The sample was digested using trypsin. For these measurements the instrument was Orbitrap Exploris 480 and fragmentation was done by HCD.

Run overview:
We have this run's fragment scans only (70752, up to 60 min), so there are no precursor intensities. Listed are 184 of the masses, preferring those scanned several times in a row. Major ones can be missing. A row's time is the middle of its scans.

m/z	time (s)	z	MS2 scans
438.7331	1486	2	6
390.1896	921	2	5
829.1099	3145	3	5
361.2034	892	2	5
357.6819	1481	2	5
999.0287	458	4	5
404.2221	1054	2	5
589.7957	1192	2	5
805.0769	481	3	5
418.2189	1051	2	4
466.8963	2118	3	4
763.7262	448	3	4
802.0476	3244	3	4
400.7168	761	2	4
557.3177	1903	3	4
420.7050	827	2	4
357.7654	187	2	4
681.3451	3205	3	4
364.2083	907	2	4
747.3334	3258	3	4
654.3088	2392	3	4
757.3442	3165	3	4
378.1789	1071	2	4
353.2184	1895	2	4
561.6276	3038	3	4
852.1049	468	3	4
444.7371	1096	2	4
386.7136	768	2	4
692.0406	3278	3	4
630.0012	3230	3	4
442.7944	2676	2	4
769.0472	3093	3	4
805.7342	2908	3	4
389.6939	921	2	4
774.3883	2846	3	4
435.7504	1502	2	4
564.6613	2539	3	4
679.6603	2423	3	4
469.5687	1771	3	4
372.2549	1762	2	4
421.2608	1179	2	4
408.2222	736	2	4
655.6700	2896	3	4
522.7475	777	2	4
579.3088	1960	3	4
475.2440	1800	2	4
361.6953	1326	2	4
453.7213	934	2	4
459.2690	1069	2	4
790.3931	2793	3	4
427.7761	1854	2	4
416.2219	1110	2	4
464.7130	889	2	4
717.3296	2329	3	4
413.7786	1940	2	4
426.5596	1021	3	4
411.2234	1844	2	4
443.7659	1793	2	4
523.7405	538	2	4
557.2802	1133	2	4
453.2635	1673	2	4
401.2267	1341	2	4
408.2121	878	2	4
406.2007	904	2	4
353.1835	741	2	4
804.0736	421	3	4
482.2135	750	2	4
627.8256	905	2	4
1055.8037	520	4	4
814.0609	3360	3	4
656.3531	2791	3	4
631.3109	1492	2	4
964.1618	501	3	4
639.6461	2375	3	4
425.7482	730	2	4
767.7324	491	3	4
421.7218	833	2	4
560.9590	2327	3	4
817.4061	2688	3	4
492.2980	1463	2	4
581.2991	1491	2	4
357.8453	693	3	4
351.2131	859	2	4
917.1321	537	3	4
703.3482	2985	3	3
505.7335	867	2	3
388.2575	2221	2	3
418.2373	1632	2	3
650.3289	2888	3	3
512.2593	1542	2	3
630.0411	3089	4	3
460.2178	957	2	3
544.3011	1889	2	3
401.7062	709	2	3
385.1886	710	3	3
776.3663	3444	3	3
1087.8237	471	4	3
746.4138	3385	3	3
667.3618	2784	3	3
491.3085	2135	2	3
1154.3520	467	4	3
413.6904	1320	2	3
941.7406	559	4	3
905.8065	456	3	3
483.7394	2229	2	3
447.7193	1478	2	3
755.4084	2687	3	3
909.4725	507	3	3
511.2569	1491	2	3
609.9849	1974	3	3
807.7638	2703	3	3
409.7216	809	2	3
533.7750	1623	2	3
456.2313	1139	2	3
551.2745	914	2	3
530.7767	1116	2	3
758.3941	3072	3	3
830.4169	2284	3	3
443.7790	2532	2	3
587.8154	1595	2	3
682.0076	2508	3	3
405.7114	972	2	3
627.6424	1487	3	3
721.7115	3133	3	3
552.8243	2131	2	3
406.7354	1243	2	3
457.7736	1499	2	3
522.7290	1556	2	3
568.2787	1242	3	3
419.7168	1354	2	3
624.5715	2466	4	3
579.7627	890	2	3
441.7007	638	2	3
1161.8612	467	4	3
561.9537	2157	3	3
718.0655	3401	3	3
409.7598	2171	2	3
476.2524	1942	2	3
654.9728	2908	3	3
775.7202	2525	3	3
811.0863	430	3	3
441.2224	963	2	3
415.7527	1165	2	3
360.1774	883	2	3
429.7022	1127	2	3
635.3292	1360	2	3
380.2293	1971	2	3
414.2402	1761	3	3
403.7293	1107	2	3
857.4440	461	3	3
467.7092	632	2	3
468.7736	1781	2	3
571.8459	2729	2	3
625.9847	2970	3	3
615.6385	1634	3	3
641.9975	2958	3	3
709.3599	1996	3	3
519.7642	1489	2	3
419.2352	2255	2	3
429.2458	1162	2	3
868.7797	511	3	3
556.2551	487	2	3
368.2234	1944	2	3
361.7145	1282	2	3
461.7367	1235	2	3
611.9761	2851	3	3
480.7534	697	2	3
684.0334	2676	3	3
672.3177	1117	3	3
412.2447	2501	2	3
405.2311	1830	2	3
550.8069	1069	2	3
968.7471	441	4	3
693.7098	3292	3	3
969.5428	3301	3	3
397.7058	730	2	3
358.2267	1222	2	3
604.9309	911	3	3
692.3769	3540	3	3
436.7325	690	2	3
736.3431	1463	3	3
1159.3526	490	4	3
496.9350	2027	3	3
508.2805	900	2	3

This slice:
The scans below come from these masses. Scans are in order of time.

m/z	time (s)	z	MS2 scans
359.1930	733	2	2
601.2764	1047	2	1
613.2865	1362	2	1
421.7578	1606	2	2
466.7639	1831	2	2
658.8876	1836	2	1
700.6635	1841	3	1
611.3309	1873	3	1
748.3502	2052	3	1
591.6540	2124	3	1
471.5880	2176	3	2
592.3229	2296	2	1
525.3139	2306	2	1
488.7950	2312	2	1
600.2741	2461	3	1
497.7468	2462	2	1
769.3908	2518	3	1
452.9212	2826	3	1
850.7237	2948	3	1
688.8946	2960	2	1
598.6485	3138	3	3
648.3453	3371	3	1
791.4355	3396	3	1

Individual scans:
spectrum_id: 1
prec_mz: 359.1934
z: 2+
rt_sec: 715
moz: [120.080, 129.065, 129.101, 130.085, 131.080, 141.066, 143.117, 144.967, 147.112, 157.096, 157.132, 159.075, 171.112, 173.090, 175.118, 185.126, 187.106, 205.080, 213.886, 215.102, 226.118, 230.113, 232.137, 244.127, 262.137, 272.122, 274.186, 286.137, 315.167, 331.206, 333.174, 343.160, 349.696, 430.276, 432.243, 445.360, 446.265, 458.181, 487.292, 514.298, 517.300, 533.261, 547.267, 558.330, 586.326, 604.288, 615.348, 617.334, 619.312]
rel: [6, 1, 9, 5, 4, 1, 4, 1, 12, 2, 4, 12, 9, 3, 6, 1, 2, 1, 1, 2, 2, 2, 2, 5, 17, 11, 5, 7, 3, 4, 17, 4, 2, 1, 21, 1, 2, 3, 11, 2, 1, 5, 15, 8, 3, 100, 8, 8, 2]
Ions assigned: 147.112 (y1 +K); 262.137 (y2 +D); 333.174 (y3 +A); 432.243 (y4 +V); 547.267 (y5 +D); 604.288 (y6 +G); 171.112 (b2 +IG); 286.137 (b3 +D); 129.101 (y1-H2O); 130.085 (y1-NH3); 244.127 (y2-H2O); 315.167 (y3-H2O); 143.117 (a2); 187.106 (internal-DV-CO); 215.102 (internal-DV); 272.122 (internal-GDV); 343.160 (internal-GDVA)
First choice: IGDVADK, 99%

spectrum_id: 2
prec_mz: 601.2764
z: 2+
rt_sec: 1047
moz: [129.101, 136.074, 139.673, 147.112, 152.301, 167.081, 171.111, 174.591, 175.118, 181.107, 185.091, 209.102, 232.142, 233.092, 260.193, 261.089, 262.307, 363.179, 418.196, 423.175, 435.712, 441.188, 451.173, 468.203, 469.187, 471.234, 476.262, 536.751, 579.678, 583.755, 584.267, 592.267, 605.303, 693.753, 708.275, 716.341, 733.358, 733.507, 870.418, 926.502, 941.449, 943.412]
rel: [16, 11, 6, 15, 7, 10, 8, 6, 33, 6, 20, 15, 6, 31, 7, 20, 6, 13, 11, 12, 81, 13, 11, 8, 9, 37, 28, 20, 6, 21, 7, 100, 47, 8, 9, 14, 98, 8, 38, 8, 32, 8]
Ions assigned: 175.118 (y1 +R); 363.179 (y3 +GM); 476.262 (y4 +L); 605.303 (y5 +E); 733.358 (y6 +Q); 870.418 (y7 +H); 435.712 (y7²⁺); 941.449 (y8 +A); 471.234 (y8²⁺); 536.751 (y9²⁺ +M); 261.089 (b2 +EM); 469.187 (b4 +AH); 716.341 (y6-NH3); 451.173 (b4-H2O); 708.275 (b6-H2O); 233.092 (a2); 441.188 (a4); 592.267 (precursor-H2O²⁺); 171.111 (internal-LG); 181.107 (internal-AH-CO); 209.102 (internal-AH); 468.203 (internal-MAHQ)
First choice: EMAHQELGMR, 99%

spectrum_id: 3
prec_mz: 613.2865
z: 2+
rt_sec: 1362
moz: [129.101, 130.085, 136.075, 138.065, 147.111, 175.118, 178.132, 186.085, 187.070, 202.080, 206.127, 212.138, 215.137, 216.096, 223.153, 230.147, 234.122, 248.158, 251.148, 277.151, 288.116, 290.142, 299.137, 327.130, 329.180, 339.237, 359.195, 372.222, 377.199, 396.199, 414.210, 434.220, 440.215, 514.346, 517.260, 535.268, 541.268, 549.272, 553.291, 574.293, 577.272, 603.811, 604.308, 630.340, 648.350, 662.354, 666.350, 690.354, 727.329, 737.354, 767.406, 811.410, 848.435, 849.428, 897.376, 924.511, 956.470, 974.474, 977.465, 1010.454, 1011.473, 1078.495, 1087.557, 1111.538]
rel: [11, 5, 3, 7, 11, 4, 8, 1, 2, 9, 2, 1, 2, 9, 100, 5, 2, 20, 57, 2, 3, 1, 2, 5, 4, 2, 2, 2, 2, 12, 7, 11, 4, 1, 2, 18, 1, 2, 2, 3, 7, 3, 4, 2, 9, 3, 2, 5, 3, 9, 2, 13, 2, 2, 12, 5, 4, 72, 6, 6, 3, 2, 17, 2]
Ions assigned: 175.118 (y1 +R); 290.142 (y2 +D); 574.293 (y5 +NAV); 737.354 (y6 +Y); 897.376 (y7 +C[Carbamidomethyl]); 1010.454 (y8 +L); 216.096 (b2 +TN); 329.180 (b3 +L); 136.075 (imm. Y)
First choice: TNLC[Carbamidomethyl]YNAVDR, 90%

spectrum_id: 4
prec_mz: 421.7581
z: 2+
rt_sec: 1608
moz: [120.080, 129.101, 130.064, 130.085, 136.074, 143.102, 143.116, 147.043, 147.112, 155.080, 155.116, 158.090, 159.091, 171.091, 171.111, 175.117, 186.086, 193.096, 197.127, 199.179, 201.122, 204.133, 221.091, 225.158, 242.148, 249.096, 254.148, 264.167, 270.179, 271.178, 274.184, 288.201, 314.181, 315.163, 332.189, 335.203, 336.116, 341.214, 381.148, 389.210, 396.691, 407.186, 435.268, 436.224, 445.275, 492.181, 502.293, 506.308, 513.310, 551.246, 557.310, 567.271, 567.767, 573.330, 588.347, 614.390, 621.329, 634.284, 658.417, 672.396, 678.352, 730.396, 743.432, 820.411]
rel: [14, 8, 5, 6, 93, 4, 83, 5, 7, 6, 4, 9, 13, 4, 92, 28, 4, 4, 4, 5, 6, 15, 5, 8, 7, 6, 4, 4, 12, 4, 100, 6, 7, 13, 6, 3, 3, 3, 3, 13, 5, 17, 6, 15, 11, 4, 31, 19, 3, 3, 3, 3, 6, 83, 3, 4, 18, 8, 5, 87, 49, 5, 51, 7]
Ions assigned: 175.117 (y1 +R); 274.184 (y2 +V); 389.210 (y3 +D); 502.293 (y4 +I); 573.330 (y5 +A); 672.396 (y6 +V); 743.432 (y7 +A); 171.111 (b2 +VA); 270.179 (b3 +V); 341.214 (b4 +A); 158.090 (y1-NH3); 143.116 (a2); 242.148 (internal-AVA)
First choice: VAVAIDVR, 99%

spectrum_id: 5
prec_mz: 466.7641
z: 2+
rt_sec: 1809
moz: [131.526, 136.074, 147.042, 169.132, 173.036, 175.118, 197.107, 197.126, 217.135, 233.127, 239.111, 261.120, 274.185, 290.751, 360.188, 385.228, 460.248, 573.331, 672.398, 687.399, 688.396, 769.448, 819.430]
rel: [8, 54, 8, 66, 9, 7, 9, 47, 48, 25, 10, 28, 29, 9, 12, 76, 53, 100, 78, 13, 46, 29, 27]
Ions assigned: 175.118 (y1 +R); 274.185 (y2 +V); 460.248 (y4 +GE); 573.331 (y5 +I); 672.398 (y6 +V); 769.448 (y7 +P); 385.228 (y7²⁺); 261.120 (b2 +YP); 360.188 (b3 +V); 233.127 (a2); 169.132 (internal-PV-CO); 197.126 (internal-PV); 136.074 (imm. Y)
First choice: YPVIGEVR, 99%

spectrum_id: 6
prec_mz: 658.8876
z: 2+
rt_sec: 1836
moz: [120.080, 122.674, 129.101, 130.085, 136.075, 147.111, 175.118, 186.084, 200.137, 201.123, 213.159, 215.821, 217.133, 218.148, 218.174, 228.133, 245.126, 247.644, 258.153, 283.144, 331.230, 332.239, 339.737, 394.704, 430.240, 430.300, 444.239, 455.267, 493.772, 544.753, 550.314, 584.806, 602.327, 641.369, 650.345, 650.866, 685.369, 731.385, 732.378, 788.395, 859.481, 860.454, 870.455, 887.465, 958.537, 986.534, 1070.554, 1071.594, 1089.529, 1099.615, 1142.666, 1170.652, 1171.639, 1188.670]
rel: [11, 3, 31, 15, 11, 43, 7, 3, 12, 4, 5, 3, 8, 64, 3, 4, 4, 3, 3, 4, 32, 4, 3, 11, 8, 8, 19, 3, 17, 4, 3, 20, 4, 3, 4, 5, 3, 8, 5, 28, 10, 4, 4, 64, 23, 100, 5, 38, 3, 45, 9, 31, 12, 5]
Ions assigned: 147.111 (y1 +K); 218.148 (y2 +A); 331.230 (y3 +I); 430.300 (y4 +V); 455.267 (b4); 602.327 (b5 +F); 731.385 (b6 +E); 788.395 (b7 +G); 394.704 (b7²⁺); 887.465 (b8 +V); 444.239 (b8²⁺); 986.534 (b9 +V); 493.772 (b9²⁺); 1099.615 (b10 +I); 550.314 (b10²⁺); 1170.652 (b11 +A); 129.101 (y1-H2O); 130.085 (y1-NH3); 200.137 (y2-H2O); 201.123 (y2-NH3); 1142.666 (y11-H2O); 958.537 (a9); 213.159 (internal-VI); 228.133 (internal-VQ); 120.080 (imm. F)
First choice: RVQAFEGVVIAK, 99%

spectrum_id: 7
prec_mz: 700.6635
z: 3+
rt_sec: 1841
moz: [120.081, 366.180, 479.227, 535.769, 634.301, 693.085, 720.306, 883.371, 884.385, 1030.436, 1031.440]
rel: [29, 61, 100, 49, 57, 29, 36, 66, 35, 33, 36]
Ions assigned: 720.306 (y6); 883.371 (y7 +Y); 1030.436 (y8 +F); 634.301 (b6); 366.180 (b7²⁺ +P); 479.227 (b9²⁺ +PE); 535.769 (b10²⁺ +L); 120.081 (imm. F); 1031.440 (y8+i)
First choice: RPEHGGPPELFYDETEAR, 90%

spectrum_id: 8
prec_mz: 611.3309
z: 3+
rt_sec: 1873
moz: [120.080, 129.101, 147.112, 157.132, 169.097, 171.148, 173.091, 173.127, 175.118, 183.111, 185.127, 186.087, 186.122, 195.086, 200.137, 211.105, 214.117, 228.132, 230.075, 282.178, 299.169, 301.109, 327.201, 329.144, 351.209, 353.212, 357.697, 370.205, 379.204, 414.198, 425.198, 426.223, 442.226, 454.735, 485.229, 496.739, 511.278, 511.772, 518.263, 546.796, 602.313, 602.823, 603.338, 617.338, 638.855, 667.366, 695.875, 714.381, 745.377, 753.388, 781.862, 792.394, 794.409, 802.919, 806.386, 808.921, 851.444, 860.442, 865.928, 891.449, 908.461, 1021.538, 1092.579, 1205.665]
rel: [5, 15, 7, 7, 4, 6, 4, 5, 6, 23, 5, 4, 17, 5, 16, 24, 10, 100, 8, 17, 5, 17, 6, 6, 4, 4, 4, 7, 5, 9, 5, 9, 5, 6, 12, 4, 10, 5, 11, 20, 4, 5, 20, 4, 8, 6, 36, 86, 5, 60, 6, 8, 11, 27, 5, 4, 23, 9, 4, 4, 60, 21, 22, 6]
Ions assigned: 175.118 (y1 +R); 518.263 (y6); 617.338 (y7 +V); 714.381 (y8 +P); 357.697 (y8²⁺); 851.444 (y9 +H); 426.223 (y9²⁺); 908.461 (y10 +G); 454.735 (y10²⁺); 1021.538 (y11 +L); 511.278 (y11²⁺); 1092.579 (y12 +A); 546.796 (y12²⁺); 1205.665 (y13 +I); 603.338 (y13²⁺); 638.855 (y14²⁺ +A); 667.366 (y15²⁺ +G); 695.875 (y16²⁺ +G); 753.388 (y17²⁺ +D); 802.919 (y18²⁺ +V); 228.132 (b2 +LN); 327.201 (b3 +V); 442.226 (b4 +D); 211.105 (b2-NH3); 425.198 (b4-NH3); 794.409 (b9-NH3); 200.137 (a2); 157.132 (internal-AI-CO); 185.127 (internal-AI); 186.087 (internal-GGA); 186.122 (internal-NV-CO); 195.086 (internal-GH); 214.117 (internal-NV); 230.075 (internal-DGG); 299.169 (internal-GGAI); 329.144 (internal-NVD); 379.204 (internal-ALGH)
First choice: LNVDGGAIALGHPVGASGAR, 99%

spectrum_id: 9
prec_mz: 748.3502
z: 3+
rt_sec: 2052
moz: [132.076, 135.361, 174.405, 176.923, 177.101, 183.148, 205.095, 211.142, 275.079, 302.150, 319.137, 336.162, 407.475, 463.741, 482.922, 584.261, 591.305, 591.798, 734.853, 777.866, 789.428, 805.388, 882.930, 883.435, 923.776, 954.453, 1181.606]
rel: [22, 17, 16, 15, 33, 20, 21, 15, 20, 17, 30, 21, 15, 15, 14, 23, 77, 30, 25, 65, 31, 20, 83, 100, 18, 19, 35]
Ions assigned: 789.428 (y7); 463.741 (y8²⁺ +H); 1181.606 (y11 +PSA); 591.305 (y11²⁺); 777.866 (y15²⁺); 882.930 (y17²⁺ +PI); 205.095 (b2 +GF); 319.137 (b3 +N); 177.101 (a2); 183.148 (internal-PI-CO); 211.142 (internal-PI); 275.079 (internal-NC[Carbamidomethyl]); 302.150 (internal-MVA); 584.261 (internal-PISGND); 883.435 (y17²⁺+i)
First choice: GFNC[Carbamidomethyl]PISGNDPSAHAEMVAIR, 90%

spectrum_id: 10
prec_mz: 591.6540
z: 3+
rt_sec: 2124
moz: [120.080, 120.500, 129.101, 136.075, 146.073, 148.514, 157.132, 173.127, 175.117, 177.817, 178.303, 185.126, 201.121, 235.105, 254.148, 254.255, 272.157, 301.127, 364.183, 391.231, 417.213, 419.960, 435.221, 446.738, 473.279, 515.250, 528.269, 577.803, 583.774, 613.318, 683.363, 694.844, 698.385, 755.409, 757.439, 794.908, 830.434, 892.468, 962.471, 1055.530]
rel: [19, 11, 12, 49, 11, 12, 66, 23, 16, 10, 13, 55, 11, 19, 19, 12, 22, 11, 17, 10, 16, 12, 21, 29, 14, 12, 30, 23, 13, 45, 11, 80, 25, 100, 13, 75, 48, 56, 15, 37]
Ions assigned: 175.117 (y1 +R); 473.279 (y4 +GLQ); 698.385 (y6 +PQ); 755.409 (y7 +G); 892.468 (y8 +H); 446.738 (y8²⁺); 1055.530 (y9 +Y); 528.269 (y9²⁺); 577.803 (y10²⁺ +V); 613.318 (y11²⁺ +A); 694.844 (y12²⁺ +Y); 794.908 (y14²⁺ +SL); 830.434 (y15²⁺ +A); 185.126 (b2 +IA); 272.157 (b3 +S); 254.148 (b3-H2O); 157.132 (a2); 173.127 (internal-SL-CO); 201.121 (internal-SL); 235.105 (internal-YA); 301.127 (internal-YH); 364.183 (internal-SLY); 435.221 (internal-ASLY); 136.075 (imm. Y)
First choice: IASLYAVYHGPQGLQR, 99%

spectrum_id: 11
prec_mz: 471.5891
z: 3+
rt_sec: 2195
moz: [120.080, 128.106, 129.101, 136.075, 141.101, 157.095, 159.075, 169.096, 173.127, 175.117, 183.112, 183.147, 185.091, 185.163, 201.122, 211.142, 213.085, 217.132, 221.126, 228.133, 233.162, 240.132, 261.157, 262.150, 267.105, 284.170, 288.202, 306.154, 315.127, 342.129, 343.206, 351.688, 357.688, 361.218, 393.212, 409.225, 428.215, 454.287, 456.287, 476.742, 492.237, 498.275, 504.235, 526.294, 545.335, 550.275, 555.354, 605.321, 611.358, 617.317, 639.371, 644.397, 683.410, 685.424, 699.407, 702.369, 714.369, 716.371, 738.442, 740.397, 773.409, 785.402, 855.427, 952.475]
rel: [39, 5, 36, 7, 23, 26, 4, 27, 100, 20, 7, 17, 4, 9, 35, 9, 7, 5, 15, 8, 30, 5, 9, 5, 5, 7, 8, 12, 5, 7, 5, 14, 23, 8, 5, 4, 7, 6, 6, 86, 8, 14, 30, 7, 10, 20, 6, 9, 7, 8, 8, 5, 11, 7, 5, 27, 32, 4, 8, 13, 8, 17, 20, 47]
Ions assigned: 175.117 (y1 +R); 262.150 (y2 +S); 361.218 (y3 +V); 498.275 (y4 +H); 611.358 (y5 +L); 740.397 (y6 +E); 855.427 (y7 +D); 428.215 (y7²⁺); 952.475 (y8 +P); 476.742 (y8²⁺); 550.275 (y9²⁺ +F); 201.122 (b2 +TV); 343.206 (y3-H2O); 183.112 (b2-H2O); 173.127 (a2); 185.091 (internal-PD-CO); 213.085 (internal-PD); 233.162 (internal-LF-CO); 261.157 (internal-LF); 342.129 (internal-PDE); 120.080 (imm. F)
First choice: TVLFPDELHVSR, 99%

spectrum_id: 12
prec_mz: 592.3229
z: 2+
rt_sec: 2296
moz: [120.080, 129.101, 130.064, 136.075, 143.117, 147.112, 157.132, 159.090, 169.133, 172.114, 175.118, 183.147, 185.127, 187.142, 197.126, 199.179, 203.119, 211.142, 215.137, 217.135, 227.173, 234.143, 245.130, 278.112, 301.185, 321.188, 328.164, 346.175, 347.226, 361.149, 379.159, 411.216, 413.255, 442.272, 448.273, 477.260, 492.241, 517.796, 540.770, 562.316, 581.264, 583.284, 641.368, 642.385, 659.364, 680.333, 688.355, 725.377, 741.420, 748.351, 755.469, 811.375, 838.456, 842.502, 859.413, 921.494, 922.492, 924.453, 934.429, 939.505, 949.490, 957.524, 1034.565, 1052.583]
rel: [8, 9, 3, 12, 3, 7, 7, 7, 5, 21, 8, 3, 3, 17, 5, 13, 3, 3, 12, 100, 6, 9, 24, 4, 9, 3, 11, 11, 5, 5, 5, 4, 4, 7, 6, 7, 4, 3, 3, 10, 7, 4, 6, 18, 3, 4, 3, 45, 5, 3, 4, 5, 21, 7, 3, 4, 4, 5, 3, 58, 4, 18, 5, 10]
Ions assigned: 147.112 (y1 +K); 234.143 (y2 +S); 347.226 (y3 +L); 448.273 (y4 +T); 562.316 (y5 +N); 725.377 (y6 +Y); 838.456 (y7 +I); 939.505 (y8 +T); 1052.583 (y9 +L); 245.130 (b2 +ML); 346.175 (b3 +T); 129.101 (y1-H2O); 411.216 (y7-NH3²⁺); 921.494 (y8-H2O); 517.796 (y9-H2O²⁺); 328.164 (b3-H2O); 217.135 (a2); 187.142 (internal-LT-CO); 197.126 (internal-LT-H2O); 215.137 (internal-LT); 278.112 (internal-YN); 361.149 (internal-YNT-H2O); 379.159 (internal-YNT); 492.241 (internal-TIYN); 136.075 (imm. Y)
First choice: MLTIYNTLSK, 99%

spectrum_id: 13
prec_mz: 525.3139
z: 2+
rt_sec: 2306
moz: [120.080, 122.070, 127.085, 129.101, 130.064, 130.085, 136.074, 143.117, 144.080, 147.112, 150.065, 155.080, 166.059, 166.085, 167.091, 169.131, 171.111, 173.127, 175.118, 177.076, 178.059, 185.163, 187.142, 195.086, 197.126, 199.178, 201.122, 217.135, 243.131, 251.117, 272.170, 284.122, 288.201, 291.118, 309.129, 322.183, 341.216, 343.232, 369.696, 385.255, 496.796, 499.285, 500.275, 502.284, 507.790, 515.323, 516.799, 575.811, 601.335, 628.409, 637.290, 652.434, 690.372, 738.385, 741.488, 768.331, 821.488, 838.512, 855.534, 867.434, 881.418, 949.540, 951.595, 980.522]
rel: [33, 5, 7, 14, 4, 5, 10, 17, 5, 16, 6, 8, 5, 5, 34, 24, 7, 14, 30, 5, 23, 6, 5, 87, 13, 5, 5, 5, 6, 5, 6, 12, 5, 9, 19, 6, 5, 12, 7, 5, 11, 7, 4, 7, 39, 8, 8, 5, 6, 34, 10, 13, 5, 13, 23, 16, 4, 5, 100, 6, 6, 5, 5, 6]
Ions assigned: 175.118 (y1 +R); 288.201 (y2 +L); 515.323 (y4 +NL); 628.409 (y5 +L); 741.488 (y6 +L); 855.534 (y7 +N); 496.796 (y8²⁺ +H); 195.086 (b2 +GH); 309.129 (b3 +N); 838.512 (y7-NH3); 177.076 (b2-H2O); 291.118 (b3-H2O); 167.091 (a2); 516.799 (precursor-NH3²⁺); 341.216 (internal-NLL)
First choice: GHNLLNLLR, 99%

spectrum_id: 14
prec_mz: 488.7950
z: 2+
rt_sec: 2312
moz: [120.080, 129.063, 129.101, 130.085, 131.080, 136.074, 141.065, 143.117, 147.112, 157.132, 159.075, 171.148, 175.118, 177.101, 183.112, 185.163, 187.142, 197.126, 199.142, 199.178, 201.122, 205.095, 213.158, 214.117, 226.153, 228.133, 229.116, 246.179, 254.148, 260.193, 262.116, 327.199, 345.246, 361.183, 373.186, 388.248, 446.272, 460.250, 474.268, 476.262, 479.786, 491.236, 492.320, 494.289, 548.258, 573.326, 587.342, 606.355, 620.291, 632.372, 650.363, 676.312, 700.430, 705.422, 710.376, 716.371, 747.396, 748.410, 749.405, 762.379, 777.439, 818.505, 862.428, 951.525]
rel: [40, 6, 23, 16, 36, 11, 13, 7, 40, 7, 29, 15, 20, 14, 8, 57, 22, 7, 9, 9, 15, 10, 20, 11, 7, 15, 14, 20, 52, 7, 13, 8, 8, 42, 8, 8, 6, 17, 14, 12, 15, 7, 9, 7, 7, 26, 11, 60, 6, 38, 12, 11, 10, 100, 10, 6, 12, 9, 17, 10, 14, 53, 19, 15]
Ions assigned: 147.112 (y1 +K); 246.179 (y2 +V); 345.246 (y3 +V); 606.355 (y5 +NF); 705.422 (y6 +V); 818.505 (y7 +L); 159.075 (b2 +GT); 129.101 (y1-H2O); 130.085 (y1-NH3); 141.065 (b2-H2O); 254.148 (b3-H2O); 131.080 (a2); 479.786 (precursor-H2O²⁺); 171.148 (internal-VV-CO); 185.163 (internal-LV-CO); 199.142 (internal-VV); 213.158 (internal-LV); 214.117 (internal-VN); 262.116 (internal-NF); 327.199 (internal-LVN); 361.183 (internal-VNF); 460.250 (internal-VNFV); 474.268 (internal-LVNF); 120.080 (imm. F)
First choice: GTLVNFVVK, 99%

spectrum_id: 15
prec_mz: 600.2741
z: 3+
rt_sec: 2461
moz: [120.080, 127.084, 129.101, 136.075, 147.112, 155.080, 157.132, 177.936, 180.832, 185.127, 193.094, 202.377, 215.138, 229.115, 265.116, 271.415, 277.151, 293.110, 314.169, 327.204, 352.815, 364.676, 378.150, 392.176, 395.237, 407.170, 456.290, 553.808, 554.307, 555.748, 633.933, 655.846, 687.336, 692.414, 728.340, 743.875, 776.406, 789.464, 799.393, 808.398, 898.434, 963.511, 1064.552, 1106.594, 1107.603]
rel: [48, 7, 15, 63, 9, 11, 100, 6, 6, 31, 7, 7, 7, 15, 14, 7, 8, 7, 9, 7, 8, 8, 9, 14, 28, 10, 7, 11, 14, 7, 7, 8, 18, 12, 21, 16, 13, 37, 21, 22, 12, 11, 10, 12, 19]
Ions assigned: -
First choice: no confident match

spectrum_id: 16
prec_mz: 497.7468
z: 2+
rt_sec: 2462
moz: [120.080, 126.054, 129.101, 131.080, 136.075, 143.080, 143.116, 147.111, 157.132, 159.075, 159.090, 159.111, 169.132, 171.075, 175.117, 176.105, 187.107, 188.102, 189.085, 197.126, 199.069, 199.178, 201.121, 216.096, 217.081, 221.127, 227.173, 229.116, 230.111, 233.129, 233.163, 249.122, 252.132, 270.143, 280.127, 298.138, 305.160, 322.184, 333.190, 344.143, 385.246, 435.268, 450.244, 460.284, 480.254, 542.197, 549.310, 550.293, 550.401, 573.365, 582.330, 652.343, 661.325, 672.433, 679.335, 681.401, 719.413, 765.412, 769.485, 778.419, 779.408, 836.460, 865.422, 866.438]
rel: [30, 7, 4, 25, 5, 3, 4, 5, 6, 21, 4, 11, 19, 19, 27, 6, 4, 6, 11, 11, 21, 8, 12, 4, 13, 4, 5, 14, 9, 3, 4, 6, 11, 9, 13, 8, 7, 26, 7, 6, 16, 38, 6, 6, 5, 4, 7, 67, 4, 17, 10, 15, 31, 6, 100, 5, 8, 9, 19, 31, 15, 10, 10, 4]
Ions assigned: 175.117 (y1 +R); 322.184 (y2 +F); 435.268 (y3 +L); 550.293 (y4 +D); 679.335 (y5 +E); 217.081 (b2 +ES); 305.160 (y2-NH3); 661.325 (y5-H2O); 199.069 (b2-H2O); 298.138 (b3-H2O); 189.085 (a2); 159.111 (internal-SV-CO); 187.107 (internal-SV); 201.121 (internal-VE-CO); 229.116 (internal-VE); 344.143 (internal-VED); 120.080 (imm. F)
First choice: ESVEDLFR, 99%

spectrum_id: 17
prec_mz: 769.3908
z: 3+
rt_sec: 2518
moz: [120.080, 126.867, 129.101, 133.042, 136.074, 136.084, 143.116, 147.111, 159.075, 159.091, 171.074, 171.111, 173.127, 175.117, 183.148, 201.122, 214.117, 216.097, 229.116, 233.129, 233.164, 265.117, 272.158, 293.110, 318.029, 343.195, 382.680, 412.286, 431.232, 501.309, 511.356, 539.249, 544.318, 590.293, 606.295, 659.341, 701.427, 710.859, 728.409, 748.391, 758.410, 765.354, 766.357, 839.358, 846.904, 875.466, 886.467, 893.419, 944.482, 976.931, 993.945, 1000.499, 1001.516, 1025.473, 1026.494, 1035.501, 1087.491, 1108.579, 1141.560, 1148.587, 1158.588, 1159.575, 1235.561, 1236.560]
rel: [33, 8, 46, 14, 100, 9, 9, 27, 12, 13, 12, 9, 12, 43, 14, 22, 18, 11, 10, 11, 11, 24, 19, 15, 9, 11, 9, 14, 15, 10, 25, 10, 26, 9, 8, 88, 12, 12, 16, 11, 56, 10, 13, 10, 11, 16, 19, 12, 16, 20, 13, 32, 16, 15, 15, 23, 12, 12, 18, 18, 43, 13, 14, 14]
Ions assigned: 175.117 (y1 +R); 431.232 (y4 +NAA); 544.318 (y5 +L); 659.341 (y6 +D); 758.410 (y7 +V); 886.467 (y8 +Q); 1000.499 (y9 +N); 1158.588 (y11 +GT); 412.286 (b4); 511.356 (b5 +V); 728.409 (b7 +GC[Carbamidomethyl]); 875.466 (b8 +F); 1035.501 (b9 +C[Carbamidomethyl]); 1148.587 (b10 +I); 710.859 (b13²⁺ +GTN); 1141.560 (y11-NH3); 766.357 (b14-NH3²⁺); 143.116 (internal-VA-CO); 159.075 (internal-GT); 171.111 (internal-VA); 201.122 (internal-DL-CO); 216.097 (internal-TN); 229.116 (internal-DL); 272.158 (internal-IGT); 120.080 (imm. F); 133.042 (imm. C(cam))
First choice: KLVAVGC[Carbamidomethyl]FC[Carbamidomethyl]IGTNQVDLNAAR, 90%

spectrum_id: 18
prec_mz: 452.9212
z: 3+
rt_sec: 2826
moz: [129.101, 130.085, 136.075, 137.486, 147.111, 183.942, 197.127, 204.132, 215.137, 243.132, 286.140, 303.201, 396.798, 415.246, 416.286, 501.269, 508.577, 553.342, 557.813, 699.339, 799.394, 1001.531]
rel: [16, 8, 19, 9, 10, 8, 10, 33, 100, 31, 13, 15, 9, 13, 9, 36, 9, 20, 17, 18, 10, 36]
Ions assigned: 147.111 (y1 +K); 204.132 (y2 +G); 303.201 (y3 +V); 416.286 (y4 +L); 553.342 (y5 +H); 415.246 (y7²⁺ +YL); 1001.531 (y9 +GD); 501.269 (y9²⁺); 557.813 (y10²⁺ +L); 243.132 (b2 +LE); 129.101 (y1-H2O); 130.085 (y1-NH3); 215.137 (a2); 286.140 (internal-LGD); 136.075 (imm. Y)
First choice: LELGDYLHLVGK, 99%

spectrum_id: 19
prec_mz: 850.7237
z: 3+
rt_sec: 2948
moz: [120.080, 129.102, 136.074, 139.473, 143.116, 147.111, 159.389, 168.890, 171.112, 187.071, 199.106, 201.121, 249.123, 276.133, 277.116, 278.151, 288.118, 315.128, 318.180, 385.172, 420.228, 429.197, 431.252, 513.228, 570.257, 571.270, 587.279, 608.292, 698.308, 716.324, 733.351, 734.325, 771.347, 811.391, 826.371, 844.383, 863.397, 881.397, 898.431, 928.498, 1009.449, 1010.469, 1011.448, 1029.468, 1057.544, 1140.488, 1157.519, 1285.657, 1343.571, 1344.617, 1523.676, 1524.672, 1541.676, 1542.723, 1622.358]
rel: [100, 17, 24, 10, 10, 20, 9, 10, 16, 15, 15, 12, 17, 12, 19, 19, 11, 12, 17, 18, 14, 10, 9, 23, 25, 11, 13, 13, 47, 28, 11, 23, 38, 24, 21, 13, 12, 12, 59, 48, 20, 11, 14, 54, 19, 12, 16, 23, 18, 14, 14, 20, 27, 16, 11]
Ions assigned: 147.111 (y1 +K); 278.151 (y2 +M); 420.228 (y4 +AA); 698.308 (y6 +YD); 811.391 (y7 +I); 898.431 (y8 +S); 1029.468 (y9 +M); 1157.519 (y10 +Q); 1343.571 (y12 +GE); 1541.676 (y14 +PT); 771.347 (y14²⁺); 277.116 (b2 +FE); 734.325 (b7); 881.397 (b8 +F); 1009.449 (b9 +Q); 129.102 (y1-H2O); 1011.448 (y9-H2O); 1140.488 (y10-NH3); 570.257 (y10-H2O²⁺); 1523.676 (y14-H2O); 1524.672 (y14-NH3); 826.371 (y15-H2O²⁺); 716.324 (b7-H2O); 863.397 (b8-H2O); 249.123 (a2); 171.112 (internal-PT-CO); 187.071 (internal-EG); 199.106 (internal-PT); 201.121 (internal-SI); 276.133 (internal-FQ); 288.118 (internal-GET); 315.128 (internal-GEQ); 513.228 (internal-PTGEQ); 120.080 (imm. F); 136.074 (imm. Y)
First choice: FEGGETLFQPTGEQMSIYDAAMK, 99%

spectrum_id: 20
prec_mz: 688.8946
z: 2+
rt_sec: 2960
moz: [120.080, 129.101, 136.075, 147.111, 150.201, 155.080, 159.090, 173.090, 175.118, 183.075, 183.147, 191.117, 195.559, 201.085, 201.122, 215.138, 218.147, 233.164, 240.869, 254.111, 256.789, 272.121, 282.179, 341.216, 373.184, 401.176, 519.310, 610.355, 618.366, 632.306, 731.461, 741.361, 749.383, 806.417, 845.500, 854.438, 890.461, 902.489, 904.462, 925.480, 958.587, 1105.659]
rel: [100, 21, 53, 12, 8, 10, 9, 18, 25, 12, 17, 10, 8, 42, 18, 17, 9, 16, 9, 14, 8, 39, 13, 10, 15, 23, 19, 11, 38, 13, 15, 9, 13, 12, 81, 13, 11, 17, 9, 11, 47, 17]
Ions assigned: 147.111 (y1 +K); 218.147 (y2 +A); 519.310 (y5 +TTV); 731.461 (y7 +LV); 845.500 (y8 +N); 958.587 (y9 +I); 1105.659 (y10 +F); 201.085 (b2 +EA); 272.121 (b3 +A); 129.101 (y1-H2O); 201.122 (y2-NH3); 183.075 (b2-H2O); 254.111 (b3-H2O); 401.176 (b4-H2O); 173.090 (a2); 341.216 (internal-INL); 120.080 (imm. F)
First choice: EAAFINLVTTVAK, 99%

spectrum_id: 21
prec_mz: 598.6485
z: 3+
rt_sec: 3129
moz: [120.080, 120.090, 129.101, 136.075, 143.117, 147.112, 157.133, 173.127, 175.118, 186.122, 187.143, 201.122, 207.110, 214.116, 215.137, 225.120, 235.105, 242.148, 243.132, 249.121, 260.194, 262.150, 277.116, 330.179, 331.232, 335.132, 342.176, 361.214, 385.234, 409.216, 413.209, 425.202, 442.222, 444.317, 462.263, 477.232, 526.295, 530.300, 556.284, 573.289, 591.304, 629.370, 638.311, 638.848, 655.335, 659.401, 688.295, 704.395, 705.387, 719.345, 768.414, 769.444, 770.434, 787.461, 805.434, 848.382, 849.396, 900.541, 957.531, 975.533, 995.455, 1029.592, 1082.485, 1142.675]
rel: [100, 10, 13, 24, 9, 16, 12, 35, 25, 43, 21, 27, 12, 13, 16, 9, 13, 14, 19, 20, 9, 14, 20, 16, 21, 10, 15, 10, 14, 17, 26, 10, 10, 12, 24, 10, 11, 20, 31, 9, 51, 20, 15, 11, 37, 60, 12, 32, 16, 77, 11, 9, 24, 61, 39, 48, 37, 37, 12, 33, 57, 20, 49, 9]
Ions assigned: 175.118 (y1 +R); 262.150 (y2 +S); 361.214 (y3 +V); 462.263 (y4 +T); 591.304 (y5 +E); 704.395 (y6 +L); 805.434 (y7 +T); 975.533 (y9 +GL); 768.414 (y14²⁺); 573.289 (y5-H2O); 957.531 (y9-H2O); 688.295 (b6-H2O); 136.075 (imm. Y)
First choice: EEIGNYLGLTLETVSR, 99%

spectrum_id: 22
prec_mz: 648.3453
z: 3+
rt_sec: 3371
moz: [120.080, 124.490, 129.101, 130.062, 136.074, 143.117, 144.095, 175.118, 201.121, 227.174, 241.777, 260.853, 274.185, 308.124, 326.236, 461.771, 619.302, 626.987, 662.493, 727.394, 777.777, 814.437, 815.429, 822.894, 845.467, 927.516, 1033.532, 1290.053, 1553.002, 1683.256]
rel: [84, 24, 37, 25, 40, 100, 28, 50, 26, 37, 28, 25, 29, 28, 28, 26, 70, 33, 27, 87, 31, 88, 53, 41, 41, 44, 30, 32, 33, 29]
Ions assigned: -
First choice: no confident match

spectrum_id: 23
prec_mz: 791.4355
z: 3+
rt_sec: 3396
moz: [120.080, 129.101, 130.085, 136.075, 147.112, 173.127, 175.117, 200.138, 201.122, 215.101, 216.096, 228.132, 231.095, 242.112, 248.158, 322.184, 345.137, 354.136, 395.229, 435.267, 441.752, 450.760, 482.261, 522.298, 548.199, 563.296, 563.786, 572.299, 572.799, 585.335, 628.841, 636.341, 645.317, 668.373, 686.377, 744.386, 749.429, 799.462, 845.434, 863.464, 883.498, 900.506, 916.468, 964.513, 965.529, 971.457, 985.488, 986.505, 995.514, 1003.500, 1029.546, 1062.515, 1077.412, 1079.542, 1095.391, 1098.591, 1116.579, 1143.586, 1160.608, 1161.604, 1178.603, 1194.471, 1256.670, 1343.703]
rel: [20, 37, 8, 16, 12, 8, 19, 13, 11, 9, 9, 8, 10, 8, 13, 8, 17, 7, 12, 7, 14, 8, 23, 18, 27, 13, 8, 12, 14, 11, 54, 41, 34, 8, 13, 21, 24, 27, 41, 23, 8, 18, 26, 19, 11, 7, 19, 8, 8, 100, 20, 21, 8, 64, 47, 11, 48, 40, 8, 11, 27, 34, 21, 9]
Ions assigned: 147.112 (y1 +K); 248.158 (y2 +T); 395.229 (y3 +F); 482.261 (y4 +S); 645.317 (y5 +Y); 744.386 (y6 +V); 845.434 (y7 +T); 916.468 (y8 +A); 1003.500 (y9 +S); 1116.579 (y10 +L); 1343.703 (y12 +NL); 585.335 (b5); 686.377 (b6 +T); 799.462 (b7 +L); 900.506 (b8 +T); 450.760 (b8²⁺); 1029.546 (b9 +E); 1143.586 (b10 +N); 572.299 (b10²⁺); 1256.670 (b11 +L); 628.841 (b11²⁺); 129.101 (y1-H2O); 130.085 (y1-NH3); 985.488 (y9-H2O); 120.080 (b2-H2O²⁺); 668.373 (b6-H2O); 441.752 (b8-H2O²⁺); 563.296 (b10-H2O²⁺); 563.786 (b10-NH3²⁺); 173.127 (internal-SL-CO); 200.138 (internal-NL-CO); 201.122 (internal-SL); 216.096 (internal-QS); 228.132 (internal-NL); 231.095 (internal-TE); 345.137 (internal-TEN); 136.075 (imm. Y); 572.799 (b10²⁺+i)
First choice: KQQSLTLTENLLSATVYSFTK, 90%

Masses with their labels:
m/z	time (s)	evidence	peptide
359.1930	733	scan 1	IGDVADK
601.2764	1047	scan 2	EMAHQELGMR
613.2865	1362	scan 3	TNLC[Carbamidomethyl]YNAVDR
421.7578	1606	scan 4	VAVAIDVR
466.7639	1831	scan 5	YPVIGEVR
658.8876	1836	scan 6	RVQAFEGVVIAK
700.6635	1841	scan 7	RPEHGGPPELFYDETEAR
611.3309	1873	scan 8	LNVDGGAIALGHPVGASGAR
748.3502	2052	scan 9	GFNC[Carbamidomethyl]PISGNDPSAHAEMVAIR
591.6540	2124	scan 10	IASLYAVYHGPQGLQR
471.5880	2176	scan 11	TVLFPDELHVSR
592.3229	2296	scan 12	MLTIYNTLSK
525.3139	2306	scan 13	GHNLLNLLR
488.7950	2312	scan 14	GTLVNFVVK
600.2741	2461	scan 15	unlabelled
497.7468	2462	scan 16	ESVEDLFR
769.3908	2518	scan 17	KLVAVGC[Carbamidomethyl]FC[Carbamidomethyl]IGTNQVDLNAAR
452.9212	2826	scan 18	LELGDYLHLVGK
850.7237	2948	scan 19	FEGGETLFQPTGEQMSIYDAAMK
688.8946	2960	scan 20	EAAFINLVTTVAK
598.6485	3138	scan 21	EEIGNYLGLTLETVSR
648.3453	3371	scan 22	unlabelled
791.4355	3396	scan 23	KQQSLTLTENLLSATVYSFTK